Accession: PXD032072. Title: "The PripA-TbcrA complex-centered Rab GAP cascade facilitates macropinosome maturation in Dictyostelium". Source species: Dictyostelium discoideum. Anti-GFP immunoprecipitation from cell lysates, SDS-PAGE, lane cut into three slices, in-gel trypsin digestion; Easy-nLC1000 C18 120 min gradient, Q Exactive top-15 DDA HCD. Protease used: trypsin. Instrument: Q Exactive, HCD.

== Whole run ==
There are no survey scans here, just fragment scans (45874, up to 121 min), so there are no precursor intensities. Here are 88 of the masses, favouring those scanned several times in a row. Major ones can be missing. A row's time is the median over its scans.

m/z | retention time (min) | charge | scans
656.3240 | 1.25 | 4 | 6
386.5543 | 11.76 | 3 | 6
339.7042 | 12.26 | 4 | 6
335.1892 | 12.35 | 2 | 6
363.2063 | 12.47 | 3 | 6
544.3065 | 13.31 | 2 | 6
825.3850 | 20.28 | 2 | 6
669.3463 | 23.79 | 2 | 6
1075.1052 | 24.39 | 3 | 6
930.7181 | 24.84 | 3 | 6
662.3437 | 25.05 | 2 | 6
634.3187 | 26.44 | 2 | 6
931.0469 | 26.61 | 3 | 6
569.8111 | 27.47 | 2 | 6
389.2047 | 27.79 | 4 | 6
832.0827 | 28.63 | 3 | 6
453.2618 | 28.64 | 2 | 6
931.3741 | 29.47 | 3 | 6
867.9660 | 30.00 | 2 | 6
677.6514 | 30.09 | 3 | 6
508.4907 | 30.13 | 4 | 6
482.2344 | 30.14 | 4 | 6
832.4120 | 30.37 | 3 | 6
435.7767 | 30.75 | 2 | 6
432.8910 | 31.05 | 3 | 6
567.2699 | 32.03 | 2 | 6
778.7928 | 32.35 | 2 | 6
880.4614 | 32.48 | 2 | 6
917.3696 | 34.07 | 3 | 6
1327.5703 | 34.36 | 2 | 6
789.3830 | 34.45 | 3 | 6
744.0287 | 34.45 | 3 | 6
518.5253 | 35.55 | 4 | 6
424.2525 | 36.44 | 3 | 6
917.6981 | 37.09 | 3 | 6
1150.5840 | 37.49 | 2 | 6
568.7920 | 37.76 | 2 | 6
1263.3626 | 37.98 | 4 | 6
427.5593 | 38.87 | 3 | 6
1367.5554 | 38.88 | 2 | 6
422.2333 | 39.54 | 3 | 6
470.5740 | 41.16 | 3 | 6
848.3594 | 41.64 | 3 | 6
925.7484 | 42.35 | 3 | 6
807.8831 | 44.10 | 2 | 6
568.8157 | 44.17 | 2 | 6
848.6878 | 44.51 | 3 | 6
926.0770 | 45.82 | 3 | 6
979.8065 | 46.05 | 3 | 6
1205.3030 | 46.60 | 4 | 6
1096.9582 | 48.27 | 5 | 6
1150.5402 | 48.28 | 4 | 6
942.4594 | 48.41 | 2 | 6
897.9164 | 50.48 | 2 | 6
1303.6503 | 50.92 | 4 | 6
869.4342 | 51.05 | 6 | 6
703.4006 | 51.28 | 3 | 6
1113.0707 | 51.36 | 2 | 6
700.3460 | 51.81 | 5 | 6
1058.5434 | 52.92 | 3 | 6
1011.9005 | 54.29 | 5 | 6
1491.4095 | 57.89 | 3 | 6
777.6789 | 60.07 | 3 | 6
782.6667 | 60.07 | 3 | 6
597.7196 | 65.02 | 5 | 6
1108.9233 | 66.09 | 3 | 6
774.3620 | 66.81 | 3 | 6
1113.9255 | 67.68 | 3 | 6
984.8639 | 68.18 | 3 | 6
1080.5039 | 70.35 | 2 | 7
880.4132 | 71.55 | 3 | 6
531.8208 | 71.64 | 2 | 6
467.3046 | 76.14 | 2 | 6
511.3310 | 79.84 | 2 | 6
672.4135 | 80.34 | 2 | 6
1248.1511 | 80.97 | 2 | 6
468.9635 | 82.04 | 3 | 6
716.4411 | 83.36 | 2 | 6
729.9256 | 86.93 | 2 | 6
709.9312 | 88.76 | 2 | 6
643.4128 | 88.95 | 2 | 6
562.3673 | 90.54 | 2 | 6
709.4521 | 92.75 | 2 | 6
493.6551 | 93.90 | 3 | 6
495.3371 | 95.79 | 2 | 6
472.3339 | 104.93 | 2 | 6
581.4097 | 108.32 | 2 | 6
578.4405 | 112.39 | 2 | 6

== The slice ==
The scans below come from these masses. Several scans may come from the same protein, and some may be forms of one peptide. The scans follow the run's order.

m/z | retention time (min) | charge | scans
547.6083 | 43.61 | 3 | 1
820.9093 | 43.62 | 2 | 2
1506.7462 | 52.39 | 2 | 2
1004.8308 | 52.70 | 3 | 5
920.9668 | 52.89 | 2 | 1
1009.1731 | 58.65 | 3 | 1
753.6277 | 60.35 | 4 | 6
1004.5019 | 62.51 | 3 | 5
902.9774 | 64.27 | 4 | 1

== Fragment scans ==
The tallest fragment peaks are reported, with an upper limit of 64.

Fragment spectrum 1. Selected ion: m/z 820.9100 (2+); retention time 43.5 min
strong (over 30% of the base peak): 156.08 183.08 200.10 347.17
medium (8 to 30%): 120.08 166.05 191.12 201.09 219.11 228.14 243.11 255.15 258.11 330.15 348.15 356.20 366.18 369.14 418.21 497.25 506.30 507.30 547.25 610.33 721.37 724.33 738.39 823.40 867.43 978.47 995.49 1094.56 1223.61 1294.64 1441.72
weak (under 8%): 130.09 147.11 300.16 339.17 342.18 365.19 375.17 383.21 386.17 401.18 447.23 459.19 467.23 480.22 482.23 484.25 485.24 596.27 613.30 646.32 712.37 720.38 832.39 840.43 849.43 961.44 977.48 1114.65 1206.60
ID: AQFAEVQEQLNQVH, probability 99%
Protein: PH domain-containing protein DDB_G0275795 (DDB_G0275795, Q1ZXL0)
Fragment assignments: 120.08 = imm F, 156.08 = y1+, 183.08 = b2-NH3+, 191.12 = int FA-CO, 200.10 = b2+, 201.09 = int AE, 219.11 = int FA, 228.14 = int VQ, 243.11 = int NQ, 255.15 = y2+, 258.11 = int QE, 300.16 = int AEV, 330.15 = b3-NH3+, 342.18 = int NQV, 347.17 = b3+, 356.20 = int QLN, 365.19 = y3-H2O+, 366.18 = y3-NH3+, 383.21 = y3+, 386.17 = int QEQ, 418.21 = b4+, 447.23 = int FAEV, 480.22 = y4-NH3+, 484.25 = int QLNQ, 497.25 = y4+, 547.25 = b5+, 610.33 = y5+, 646.32 = b6+, 721.37 = y12++, 738.39 = y6+, 849.43 = y7-H2O+, 867.43 = y7+, 977.48 = y8-H2O+, 978.47 = y8-NH3+, 995.49 = y8+, 1094.56 = y9+, 1223.61 = y10+, 1294.64 = y11+, 1441.72 = y12+

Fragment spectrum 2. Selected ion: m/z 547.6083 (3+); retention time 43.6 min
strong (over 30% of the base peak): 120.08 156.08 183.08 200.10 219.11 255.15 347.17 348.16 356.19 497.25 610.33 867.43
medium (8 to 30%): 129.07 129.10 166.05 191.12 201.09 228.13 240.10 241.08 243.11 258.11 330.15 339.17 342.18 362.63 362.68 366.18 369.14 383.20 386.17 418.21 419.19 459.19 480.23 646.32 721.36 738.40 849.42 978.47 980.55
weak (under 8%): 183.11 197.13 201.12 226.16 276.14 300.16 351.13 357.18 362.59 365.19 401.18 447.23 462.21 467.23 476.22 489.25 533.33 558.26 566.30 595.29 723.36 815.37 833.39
Same neutral mass as scan 1, at another charge and at about the same time. The peaks in common include that scan's b6+, y1+, y2+, y3+, y4+, y5+, y7+ and y12++.
ID: AQFAEVQEQLNQVH, probability 99%
Protein: PH domain-containing protein DDB_G0275795 (DDB_G0275795, Q1ZXL0)
Fragment assignments: 120.08 = imm F, 156.08 = y1+, 183.08 = b2-NH3+, 191.12 = int FA-CO, 200.10 = b2+, 201.09 = int AE, 219.11 = int FA, 228.13 = int VQ, 240.10 = int QE-H2O, 243.11 = int NQ, 255.15 = y2+, 258.11 = int QE, 276.14 = int QF, 300.16 = int AEV, 330.15 = b3-NH3+, 339.17 = int EVQ-H2O, 342.18 = int NQV, 347.17 = b3+, 348.16 = int FAE, 356.19 = int QLN, 357.18 = int EVQ, 365.19 = y3-H2O+, 366.18 = y3-NH3+, 383.20 = y3+, 386.17 = int QEQ, 401.18 = b4-NH3+, 418.21 = b4+, 447.23 = int FAEV, 476.22 = int QFAE, 480.23 = y4-NH3+, 489.25 = y8-H2O++, 497.25 = y4+, 610.33 = y5+, 646.32 = b6+, 721.36 = y12++, 849.42 = y7-H2O+, 867.43 = y7+, 978.47 = y8-NH3+

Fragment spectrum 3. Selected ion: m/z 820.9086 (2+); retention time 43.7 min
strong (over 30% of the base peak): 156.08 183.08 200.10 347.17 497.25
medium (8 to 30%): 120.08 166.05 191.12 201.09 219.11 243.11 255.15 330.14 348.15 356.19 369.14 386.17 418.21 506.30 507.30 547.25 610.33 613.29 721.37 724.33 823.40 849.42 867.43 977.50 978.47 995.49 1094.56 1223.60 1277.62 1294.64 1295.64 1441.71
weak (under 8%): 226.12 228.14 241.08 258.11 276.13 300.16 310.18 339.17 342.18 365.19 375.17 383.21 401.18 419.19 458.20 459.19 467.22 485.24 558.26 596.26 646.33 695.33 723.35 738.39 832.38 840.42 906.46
Same neutral mass as scan 2, in a different charge state and at about the same time. Recurring here: scan 2's b6+, y1+, y2+, y3+, y4+, y5+, y7+ and y12++.
ID: AQFAEVQEQLNQVH, probability 99%
Protein: PH domain-containing protein DDB_G0275795 (DDB_G0275795, Q1ZXL0)
Fragment assignments: 120.08 = imm F, 156.08 = y1+, 183.08 = b2-NH3+, 191.12 = int FA-CO, 200.10 = b2+, 201.09 = int AE, 219.11 = int FA, 228.14 = int VQ, 243.11 = int NQ, 255.15 = y2+, 258.11 = int QE, 276.13 = int QF, 300.16 = int AEV, 330.14 = b3-NH3+, 342.18 = int NQV, 347.17 = b3+, 348.15 = int FAE, 356.19 = int QLN, 365.19 = y3-H2O+, 383.21 = y3+, 386.17 = int QEQ, 401.18 = b4-NH3+, 418.21 = b4+, 485.24 = int VQEQ, 497.25 = y4+, 547.25 = b5+, 610.33 = y5+, 646.33 = b6+, 721.37 = y12++, 738.39 = y6+, 849.42 = y7-H2O+, 867.43 = y7+, 978.47 = y8-NH3+, 995.49 = y8+, 1094.56 = y9+, 1223.60 = y10+, 1277.62 = y11-NH3+, 1294.64 = y11+, 1295.64 = y11+ M+1, 1441.71 = y12+

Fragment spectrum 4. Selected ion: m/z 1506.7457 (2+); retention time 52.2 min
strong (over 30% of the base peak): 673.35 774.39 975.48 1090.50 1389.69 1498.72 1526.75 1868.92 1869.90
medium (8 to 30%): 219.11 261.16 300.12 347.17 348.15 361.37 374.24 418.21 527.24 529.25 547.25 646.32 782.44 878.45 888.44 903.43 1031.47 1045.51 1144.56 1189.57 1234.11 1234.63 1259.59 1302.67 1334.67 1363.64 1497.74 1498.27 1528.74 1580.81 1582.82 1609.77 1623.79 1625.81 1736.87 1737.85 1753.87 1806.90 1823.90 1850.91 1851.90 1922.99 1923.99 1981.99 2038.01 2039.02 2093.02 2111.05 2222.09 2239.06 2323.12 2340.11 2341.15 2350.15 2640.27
Compared with scan 1, the neutral mass is about 1371.67 Da heavier. Shared peaks include scan 1's b3+, b4+, b5+ and b6+. Moved by the same mass: scan 1's y4+ to 1868.92 (y17+ here), y5+ to 1981.99 (y18+ here).
ID: AQFAEVQEQLN[+0.9840]QVHSLVDSNTPSDLNK, probability 98%
Protein: PH domain-containing protein DDB_G0275795 (DDB_G0275795, Q1ZXL0)
Fragment assignments: 219.11 = int FA, 261.16 = y2+, 300.12 = int PSD, 347.17 = b3+, 348.15 = int FAE, 374.24 = y3+, 418.21 = b4+, 527.24 = int PSDLN, 529.25 = b5-H2O+, 547.25 = b5+, 646.32 = b6+, 673.35 = y6+, 774.39 = y7+, 888.44 = y8+, 903.43 = b8+, 975.48 = y9+, 1031.47 = b9+, 1090.50 = y10+, 1144.56 = b10+, 1189.57 = y11+, 1259.59 = b11+, 1302.67 = y12+, 1389.69 = y13+, 1497.74 = precursor-H2O++, 1526.75 = y14+, 1623.79 = b14+, 1625.81 = y15+, 1753.87 = y16+, 1823.90 = b16+, 1850.91 = y17-H2O+, 1851.90 = y17-H2O+ M+1, 1868.92 = y17+, 1922.99 = b17+, 1923.99 = b17+ M+1, 1981.99 = y18+, 2038.01 = b18+, 2039.02 = b18+ M+1, 2093.02 = y19-NH3+, 2222.09 = y20-NH3+, 2239.06 = b20+, 2340.11 = b21+, 2350.15 = y21-NH3+

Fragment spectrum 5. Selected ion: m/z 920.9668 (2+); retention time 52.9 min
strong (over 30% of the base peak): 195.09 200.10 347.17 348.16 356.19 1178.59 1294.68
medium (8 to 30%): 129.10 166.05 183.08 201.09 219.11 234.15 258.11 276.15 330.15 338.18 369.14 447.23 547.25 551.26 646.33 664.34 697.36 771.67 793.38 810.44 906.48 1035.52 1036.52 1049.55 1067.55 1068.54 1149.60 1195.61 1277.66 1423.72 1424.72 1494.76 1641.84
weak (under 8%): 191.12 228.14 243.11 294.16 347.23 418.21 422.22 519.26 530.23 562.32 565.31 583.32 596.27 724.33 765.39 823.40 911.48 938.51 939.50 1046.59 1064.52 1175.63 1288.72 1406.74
Relative to scan 1, this peptide measures about 200.11 Da heavier. Recurring here: scan 1's b2+, b3+, b4+, b5+ and b6+. Shifted by that mass: that scan's y1+ to 356.19 (y3+ here), y3+ to 583.32 (y5+ here), y4+ to 697.36 (y6+ here), y5+ to 810.44 (y7+ here), y6+ to 938.51 (y8+ here).
ID: AQFAEVQEQLNQVHSL, probability 99%
Protein: PH domain-containing protein DDB_G0275795 (DDB_G0275795, Q1ZXL0)
Fragment assignments: 183.08 = b2-NH3+, 191.12 = int FA-CO, 200.10 = b2+, 201.09 = int AE, 219.11 = int FA, 228.14 = int VQ, 243.11 = int NQ, 258.11 = int QE, 330.15 = b3-NH3+, 338.18 = y3-H2O+, 347.17 = b3+, 348.16 = int FAE, 356.19 = y3+, 418.21 = b4+, 447.23 = int FAEV, 519.26 = a5+, 530.23 = b5-NH3+, 547.25 = b5+, 565.31 = y5-H2O+, 583.32 = y5+, 646.33 = b6+, 697.36 = y6+, 810.44 = y7+, 938.51 = y8+, 1049.55 = y9-H2O+, 1067.55 = y9+, 1178.59 = y10-NH3+, 1195.61 = y10+, 1277.66 = y11-NH3+, 1294.68 = y11+, 1423.72 = y12+, 1424.72 = y12+ M+1, 1494.76 = y13+, 1641.84 = y14+

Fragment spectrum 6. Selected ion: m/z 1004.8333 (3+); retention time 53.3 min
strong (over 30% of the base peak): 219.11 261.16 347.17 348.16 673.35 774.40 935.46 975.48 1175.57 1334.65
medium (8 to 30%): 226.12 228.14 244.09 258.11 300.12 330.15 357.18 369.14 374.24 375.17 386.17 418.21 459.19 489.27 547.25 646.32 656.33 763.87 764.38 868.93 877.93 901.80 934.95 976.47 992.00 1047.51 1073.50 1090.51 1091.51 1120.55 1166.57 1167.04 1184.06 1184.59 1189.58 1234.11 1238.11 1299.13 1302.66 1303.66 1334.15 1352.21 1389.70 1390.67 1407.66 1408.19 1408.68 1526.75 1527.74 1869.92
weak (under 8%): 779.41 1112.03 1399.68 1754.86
The same neutral mass as scan 4, in a different charge state. A modification may sit on another residue here, which would move the fragments between the two sites. Recurring here: that scan's y6+, y7+, y9+, y10+, y11+, y12+, y13+ and y14+.
ID: AQFAEVQEQLNQ[+0.9840]VHSLVDSNTPSDLNK, probability 80%; alternatively AQFAEVQEQLN[+0.9840]QVHSLVDSNTPSDLNK, probability 10%
These differ only in where the modification sits.
Protein: PH domain-containing protein DDB_G0275795 (DDB_G0275795, Q1ZXL0)
Fragment assignments for the first candidate: 219.11 = int FA, 228.14 = int VQ, 244.09 = int NQ[+0.9840], 258.11 = int QE, 261.16 = y2+, 300.12 = int PSD, 330.15 = b3-NH3+, 347.17 = b3+, 348.16 = int FAE, 357.18 = int EVQ, 374.24 = y3+, 386.17 = int QEQ, 418.21 = b4+, 489.27 = y4+, 547.25 = b5+, 646.32 = b6+, 656.33 = y6-NH3+, 673.35 = y6+, 763.87 = y14++, 774.40 = y7+, 868.93 = y16-H2O++, 877.93 = y16++, 934.95 = y17++, 975.48 = y9+, 1090.51 = y10+, 1091.51 = y10+ M+1, 1175.57 = y21-NH3++, 1189.58 = y11+, 1302.66 = y12+, 1389.70 = y13+, 1526.75 = y14+, 1527.74 = y14+ M+1, 1754.86 = y16+

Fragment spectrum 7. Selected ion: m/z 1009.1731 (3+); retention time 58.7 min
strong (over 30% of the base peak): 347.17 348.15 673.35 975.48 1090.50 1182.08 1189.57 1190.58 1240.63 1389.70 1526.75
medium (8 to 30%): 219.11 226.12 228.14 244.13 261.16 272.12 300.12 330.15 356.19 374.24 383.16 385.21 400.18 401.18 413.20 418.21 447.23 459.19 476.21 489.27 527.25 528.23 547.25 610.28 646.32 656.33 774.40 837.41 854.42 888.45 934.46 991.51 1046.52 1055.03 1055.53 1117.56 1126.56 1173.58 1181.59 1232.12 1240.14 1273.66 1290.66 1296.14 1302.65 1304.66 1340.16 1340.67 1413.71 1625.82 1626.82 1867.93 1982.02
Against scan 4, this peptide measures about 13.02 Da heavier. Recurring here: scan 4's y8+, y9+, y10+, y11+, y12+, y13+, y14+ and y15+.
ID: AQFAEVQE[+14.0157]QLNQVHSLVDSNTPSDLNK, probability 90%
Protein: PH domain-containing protein DDB_G0275795 (DDB_G0275795, Q1ZXL0)
Fragment assignments: 219.11 = int FA, 228.14 = int VQ, 244.13 = y2-NH3+, 261.16 = y2+, 272.12 = int QE[+14.0157], 300.12 = int PSD, 330.15 = b3-NH3+, 347.17 = b3+, 348.15 = int FAE, 356.19 = int QLN, 374.24 = y3+, 385.21 = int E[+14.0157]QL, 400.18 = int QE[+14.0157]Q, 401.18 = b4-NH3+, 418.21 = b4+, 447.23 = int FAEV, 476.21 = int QFAE, 489.27 = y4+, 527.25 = int PSDLN, 547.25 = b5+, 646.32 = b6+, 656.33 = y6-NH3+, 673.35 = y6+, 774.40 = y7+, 888.45 = y8+, 934.46 = y17++, 975.48 = y9+, 1046.52 = y19-NH3++, 1055.03 = y19++, 1055.53 = y19++ M+1, 1090.50 = y10+, 1117.56 = b20-H2O++, 1126.56 = b20++, 1181.59 = y21-H2O++, 1182.08 = y21-NH3++, 1189.57 = y11+, 1190.58 = y21++, 1240.14 = y22++, 1240.63 = y22++ M+1, 1296.14 = y23-NH3++, 1302.65 = y12+, 1304.66 = y23++, 1340.16 = y24++, 1340.67 = y24++ M+1, 1389.70 = y13+, 1413.71 = y25++, 1526.75 = y14+, 1625.82 = y15+, 1626.82 = y15+ M+1, 1867.93 = y17+

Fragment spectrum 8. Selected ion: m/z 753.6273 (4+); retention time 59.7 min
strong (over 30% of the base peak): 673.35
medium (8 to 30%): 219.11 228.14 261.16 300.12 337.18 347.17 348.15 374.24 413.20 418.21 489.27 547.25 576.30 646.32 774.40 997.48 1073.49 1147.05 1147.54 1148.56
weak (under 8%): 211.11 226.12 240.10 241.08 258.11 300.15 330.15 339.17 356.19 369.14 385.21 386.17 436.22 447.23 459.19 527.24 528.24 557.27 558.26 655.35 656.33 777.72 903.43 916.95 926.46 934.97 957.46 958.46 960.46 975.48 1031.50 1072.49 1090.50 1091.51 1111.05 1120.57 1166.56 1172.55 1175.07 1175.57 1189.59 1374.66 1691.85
Against scan 4, the neutral mass is about 1.00 Da lighter. The peaks in common include that scan's b8+, b9+, y2+, y3+, y6+, y7+, y9+ and y10+.
ID: AQFAEVQEQLNQVHSLVDSNTPSDLNK, probability 99%
Protein: PH domain-containing protein DDB_G0275795 (DDB_G0275795, Q1ZXL0)
Fragment assignments: 219.11 = int FA, 228.14 = int VQ, 240.10 = int QE-H2O, 258.11 = int QE, 261.16 = y2+, 300.12 = int PSD, 330.15 = b3-NH3+, 337.18 = y6++, 347.17 = b3+, 348.15 = int FAE, 356.19 = int QLN, 374.24 = y3+, 386.17 = int QEQ, 413.20 = int PSDL, 418.21 = b4+, 447.23 = int FAEV, 489.27 = y4+, 527.24 = int PSDLN, 547.25 = b5+, 576.30 = y5+, 646.32 = b6+, 655.35 = y6-H2O+, 656.33 = y6-NH3+, 673.35 = y6+, 774.40 = y7+, 903.43 = b8+, 957.46 = y9-H2O+, 958.46 = y9-NH3+, 975.48 = y9+, 1031.50 = b9+, 1072.49 = y10-H2O+, 1073.49 = y10-NH3+, 1090.50 = y10+, 1111.05 = y20-NH3++, 1172.55 = y11-NH3+, 1175.07 = y21-NH3++, 1175.57 = y21-NH3++ M+1

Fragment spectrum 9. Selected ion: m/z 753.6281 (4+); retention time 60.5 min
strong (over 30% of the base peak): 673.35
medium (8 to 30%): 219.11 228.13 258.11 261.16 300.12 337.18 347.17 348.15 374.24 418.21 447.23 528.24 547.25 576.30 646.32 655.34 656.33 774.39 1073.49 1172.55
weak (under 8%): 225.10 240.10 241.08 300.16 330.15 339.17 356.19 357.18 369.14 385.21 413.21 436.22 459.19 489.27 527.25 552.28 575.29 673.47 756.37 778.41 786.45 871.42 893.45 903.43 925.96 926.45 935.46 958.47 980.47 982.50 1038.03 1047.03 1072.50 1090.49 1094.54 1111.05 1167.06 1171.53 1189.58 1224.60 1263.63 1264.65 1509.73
Same precursor as scan 8. The peaks in common include that scan's b6+, b8+, y2+, y3+, y4+, y5+, y6+ and y6++.
ID: AQFAEVQEQLNQVHSLVDSNTPSDLNK, probability 99%
Protein: PH domain-containing protein DDB_G0275795 (DDB_G0275795, Q1ZXL0)
Fragment assignments: 219.11 = int FA, 225.10 = int HS, 228.13 = int VQ, 240.10 = int QE-H2O, 258.11 = int QE, 261.16 = y2+, 300.12 = int PSD, 300.16 = int AEV, 330.15 = b3-NH3+, 337.18 = y6++, 339.17 = int EVQ-H2O, 347.17 = b3+, 348.15 = int FAE, 356.19 = int QLN, 357.18 = int EVQ, 374.24 = y3+, 418.21 = b4+, 447.23 = int FAEV, 489.27 = y4+, 527.25 = int PSDLN, 547.25 = b5+, 576.30 = y5+, 646.32 = b6+, 655.34 = y6-H2O+, 656.33 = y6-NH3+, 673.35 = y6+, 756.37 = b7-H2O+, 871.42 = y8-NH3+, 903.43 = b8+, 925.96 = y17-NH3++, 926.45 = y17-NH3++ M+1, 1072.50 = y10-H2O+, 1073.49 = y10-NH3+, 1111.05 = y20-NH3++, 1172.55 = y11-NH3+, 1189.58 = y11+, 1224.60 = y22-NH3++, 1509.73 = y14-NH3+

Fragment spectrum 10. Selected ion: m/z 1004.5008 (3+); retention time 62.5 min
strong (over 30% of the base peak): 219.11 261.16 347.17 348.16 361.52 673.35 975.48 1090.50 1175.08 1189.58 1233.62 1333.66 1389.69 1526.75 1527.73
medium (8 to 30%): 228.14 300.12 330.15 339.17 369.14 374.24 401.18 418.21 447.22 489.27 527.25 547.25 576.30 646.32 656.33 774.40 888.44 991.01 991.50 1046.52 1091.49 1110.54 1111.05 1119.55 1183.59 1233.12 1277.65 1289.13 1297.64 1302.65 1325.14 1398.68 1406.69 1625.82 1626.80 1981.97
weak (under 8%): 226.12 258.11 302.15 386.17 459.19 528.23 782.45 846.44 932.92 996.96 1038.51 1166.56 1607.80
The same neutral mass as scan 8, in a different charge state, but 3 min later. The peaks in common include that scan's y2+, y3+, y4+, y5+, y6+, y7+, y9+ and y10+.
ID: AQFAEVQEQLNQVHSLVDSNTPSDLNK, probability 99%
Protein: PH domain-containing protein DDB_G0275795 (DDB_G0275795, Q1ZXL0)
Fragment assignments: 219.11 = int FA, 228.14 = int VQ, 258.11 = int QE, 261.16 = y2+, 300.12 = int PSD, 330.15 = b3-NH3+, 347.17 = b3+, 348.16 = int FAE, 374.24 = y3+, 386.17 = int QEQ, 401.18 = b4-NH3+, 418.21 = b4+, 447.22 = int FAEV, 489.27 = y4+, 527.25 = int PSDLN, 547.25 = b5+, 576.30 = y5+, 646.32 = b6+, 656.33 = y6-NH3+, 673.35 = y6+, 774.40 = y7+, 888.44 = y8+, 975.48 = y9+, 991.01 = y18++, 1046.52 = y19-NH3++, 1090.50 = y10+, 1110.54 = b20-H2O++, 1111.05 = y20-NH3++, 1119.55 = b20++, 1175.08 = y21-NH3++, 1183.59 = y21++, 1189.58 = y11+, 1233.12 = y22++, 1233.62 = y22++ M+1, 1289.13 = y23-NH3++, 1297.64 = y23++, 1302.65 = y12+, 1389.69 = y13+, 1406.69 = y25++, 1526.75 = y14+, 1607.80 = y15-H2O+, 1625.82 = y15+

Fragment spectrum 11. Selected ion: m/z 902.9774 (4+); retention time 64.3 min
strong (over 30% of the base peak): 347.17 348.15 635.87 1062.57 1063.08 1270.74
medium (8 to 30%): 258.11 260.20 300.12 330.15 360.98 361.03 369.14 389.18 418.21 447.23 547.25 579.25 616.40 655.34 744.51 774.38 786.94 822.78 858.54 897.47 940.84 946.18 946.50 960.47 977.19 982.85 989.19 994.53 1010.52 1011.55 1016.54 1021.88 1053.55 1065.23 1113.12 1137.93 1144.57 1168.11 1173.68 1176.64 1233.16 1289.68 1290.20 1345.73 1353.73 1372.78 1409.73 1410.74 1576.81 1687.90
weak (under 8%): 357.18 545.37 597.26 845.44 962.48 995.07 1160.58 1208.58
Relative to scan 9, the neutral mass is about 597.40 Da heavier. Recurring here: that scan's b3+, b4+ and b5+. Shifted by that mass, divided by the ion's charge: scan 9's y2+ to 858.54 (y8+ here), y5+ to 1173.68 (y11+ here), y6+ to 1270.74 (y12+ here), y6++ to 635.87 (y12++ here).
ID: AQFAEVQEQLNQVHSLVDSNTPSDLNKAATILK, probability 99%
Protein: PH domain-containing protein DDB_G0275795 (DDB_G0275795, Q1ZXL0)
Fragment assignments: 258.11 = int QE, 260.20 = y2+, 300.12 = int PSD, 330.15 = b3-NH3+, 347.17 = b3+, 357.18 = int EVQ, 418.21 = b4+, 447.23 = int FAEV, 545.37 = y5+, 547.25 = b5+, 616.40 = y6+, 635.87 = y12++, 655.34 = int PSDLNK, 744.51 = y7+, 774.38 = b7+, 786.94 = y15++, 858.54 = y8+, 1053.55 = y20-H2O++, 1062.57 = y20++, 1144.57 = b10+, 1173.68 = y11+, 1233.16 = y23++, 1270.74 = y12+, 1289.68 = y24++, 1353.73 = y25++, 1409.73 = y26-NH3++, 1687.90 = y16+

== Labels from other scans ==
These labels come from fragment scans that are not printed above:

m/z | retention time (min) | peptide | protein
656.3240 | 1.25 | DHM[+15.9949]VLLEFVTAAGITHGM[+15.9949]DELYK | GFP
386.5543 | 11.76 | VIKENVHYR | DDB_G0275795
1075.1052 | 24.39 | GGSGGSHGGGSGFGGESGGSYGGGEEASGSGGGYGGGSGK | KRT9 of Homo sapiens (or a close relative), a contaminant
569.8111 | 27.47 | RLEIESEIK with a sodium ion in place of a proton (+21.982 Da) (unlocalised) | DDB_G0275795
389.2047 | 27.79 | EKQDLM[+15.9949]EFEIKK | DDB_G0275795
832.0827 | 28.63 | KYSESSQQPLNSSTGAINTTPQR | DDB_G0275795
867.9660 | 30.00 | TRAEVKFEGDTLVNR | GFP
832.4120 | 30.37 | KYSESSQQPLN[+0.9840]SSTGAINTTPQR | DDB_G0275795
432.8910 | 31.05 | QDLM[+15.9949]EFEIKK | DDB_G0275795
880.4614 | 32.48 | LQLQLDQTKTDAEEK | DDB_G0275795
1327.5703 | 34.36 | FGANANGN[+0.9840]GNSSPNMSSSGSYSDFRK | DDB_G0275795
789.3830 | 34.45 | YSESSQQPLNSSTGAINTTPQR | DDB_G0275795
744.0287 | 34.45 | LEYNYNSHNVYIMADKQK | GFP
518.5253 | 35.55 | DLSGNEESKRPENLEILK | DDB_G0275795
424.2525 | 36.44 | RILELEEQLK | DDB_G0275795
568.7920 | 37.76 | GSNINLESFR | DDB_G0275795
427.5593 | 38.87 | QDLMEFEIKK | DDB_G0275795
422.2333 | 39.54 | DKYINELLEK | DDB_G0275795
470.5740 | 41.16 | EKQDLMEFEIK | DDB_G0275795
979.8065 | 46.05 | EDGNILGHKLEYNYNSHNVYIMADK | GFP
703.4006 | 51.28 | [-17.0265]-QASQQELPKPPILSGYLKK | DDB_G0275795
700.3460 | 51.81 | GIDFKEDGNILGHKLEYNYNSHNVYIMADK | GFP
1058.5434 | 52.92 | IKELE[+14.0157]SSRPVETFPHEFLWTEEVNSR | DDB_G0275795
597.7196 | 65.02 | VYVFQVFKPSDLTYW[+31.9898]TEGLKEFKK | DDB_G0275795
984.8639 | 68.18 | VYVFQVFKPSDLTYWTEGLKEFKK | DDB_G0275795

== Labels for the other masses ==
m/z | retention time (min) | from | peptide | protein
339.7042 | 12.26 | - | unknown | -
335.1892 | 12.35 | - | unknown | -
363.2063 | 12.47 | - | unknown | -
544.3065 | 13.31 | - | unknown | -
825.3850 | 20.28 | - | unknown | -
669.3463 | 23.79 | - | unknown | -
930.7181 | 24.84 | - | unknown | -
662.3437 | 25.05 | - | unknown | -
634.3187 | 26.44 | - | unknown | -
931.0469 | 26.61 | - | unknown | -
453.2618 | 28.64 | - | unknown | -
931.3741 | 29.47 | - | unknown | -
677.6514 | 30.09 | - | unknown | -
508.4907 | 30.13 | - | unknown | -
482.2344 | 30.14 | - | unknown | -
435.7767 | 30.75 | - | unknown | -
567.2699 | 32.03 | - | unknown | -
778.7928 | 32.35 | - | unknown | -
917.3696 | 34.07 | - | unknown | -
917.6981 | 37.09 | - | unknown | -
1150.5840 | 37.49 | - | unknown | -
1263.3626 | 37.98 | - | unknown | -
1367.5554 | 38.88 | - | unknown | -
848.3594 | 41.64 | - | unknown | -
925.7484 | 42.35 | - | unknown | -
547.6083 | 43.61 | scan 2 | AQFAEVQEQLNQVH | DDB_G0275795
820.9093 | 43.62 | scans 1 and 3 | AQFAEVQEQLNQVH | DDB_G0275795
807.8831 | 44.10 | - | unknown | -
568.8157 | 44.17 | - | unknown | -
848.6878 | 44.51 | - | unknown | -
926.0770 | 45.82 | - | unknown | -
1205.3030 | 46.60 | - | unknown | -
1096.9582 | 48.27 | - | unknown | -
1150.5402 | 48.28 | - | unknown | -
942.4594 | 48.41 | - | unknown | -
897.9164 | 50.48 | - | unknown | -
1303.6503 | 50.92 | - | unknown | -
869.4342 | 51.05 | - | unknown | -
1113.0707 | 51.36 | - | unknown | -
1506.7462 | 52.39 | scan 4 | AQFAEVQEQLN[+0.9840]QVHSLVDSNTPSDLNK | DDB_G0275795
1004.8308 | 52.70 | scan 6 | AQFAEVQEQLNQ[+0.9840]VHSLVDSNTPSDLNK (site uncertain) | DDB_G0275795
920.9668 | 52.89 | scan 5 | AQFAEVQEQLNQVHSL | DDB_G0275795
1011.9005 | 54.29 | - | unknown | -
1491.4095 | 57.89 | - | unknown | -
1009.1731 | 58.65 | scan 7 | AQFAEVQE[+14.0157]QLNQVHSLVDSNTPSDLNK | DDB_G0275795
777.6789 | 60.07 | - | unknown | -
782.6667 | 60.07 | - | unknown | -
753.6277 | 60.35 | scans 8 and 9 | AQFAEVQEQLNQVHSLVDSNTPSDLNK | DDB_G0275795
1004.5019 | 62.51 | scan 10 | AQFAEVQEQLNQVHSLVDSNTPSDLNK | DDB_G0275795
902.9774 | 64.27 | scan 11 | AQFAEVQEQLNQVHSLVDSNTPSDLNKAATILK | DDB_G0275795
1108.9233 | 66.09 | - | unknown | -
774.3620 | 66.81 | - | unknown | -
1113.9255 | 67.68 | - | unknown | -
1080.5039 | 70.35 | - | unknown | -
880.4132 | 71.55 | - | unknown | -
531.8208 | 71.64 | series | likely an ethoxylated polymer, in a series with steps of C2H4O | -
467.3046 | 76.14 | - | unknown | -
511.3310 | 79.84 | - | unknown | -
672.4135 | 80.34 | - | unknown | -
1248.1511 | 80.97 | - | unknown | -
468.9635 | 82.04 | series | likely an ethoxylated polymer, in a series with steps of C2H4O | -
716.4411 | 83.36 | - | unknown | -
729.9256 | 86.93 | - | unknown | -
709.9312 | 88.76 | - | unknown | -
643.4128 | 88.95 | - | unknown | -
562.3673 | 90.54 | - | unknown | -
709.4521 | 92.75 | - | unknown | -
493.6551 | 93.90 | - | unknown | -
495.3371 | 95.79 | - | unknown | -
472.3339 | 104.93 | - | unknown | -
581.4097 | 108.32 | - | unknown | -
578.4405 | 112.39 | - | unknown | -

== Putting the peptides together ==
- Scans 1, 2, 3, 4, 5, 6, 7, 8, 9, 10 and 11: 4 peptides of PH domain-containing protein DDB_G0275795 (DDB_G0275795, Q1ZXL0). These scans cover residues 6-38 of its 808 residues.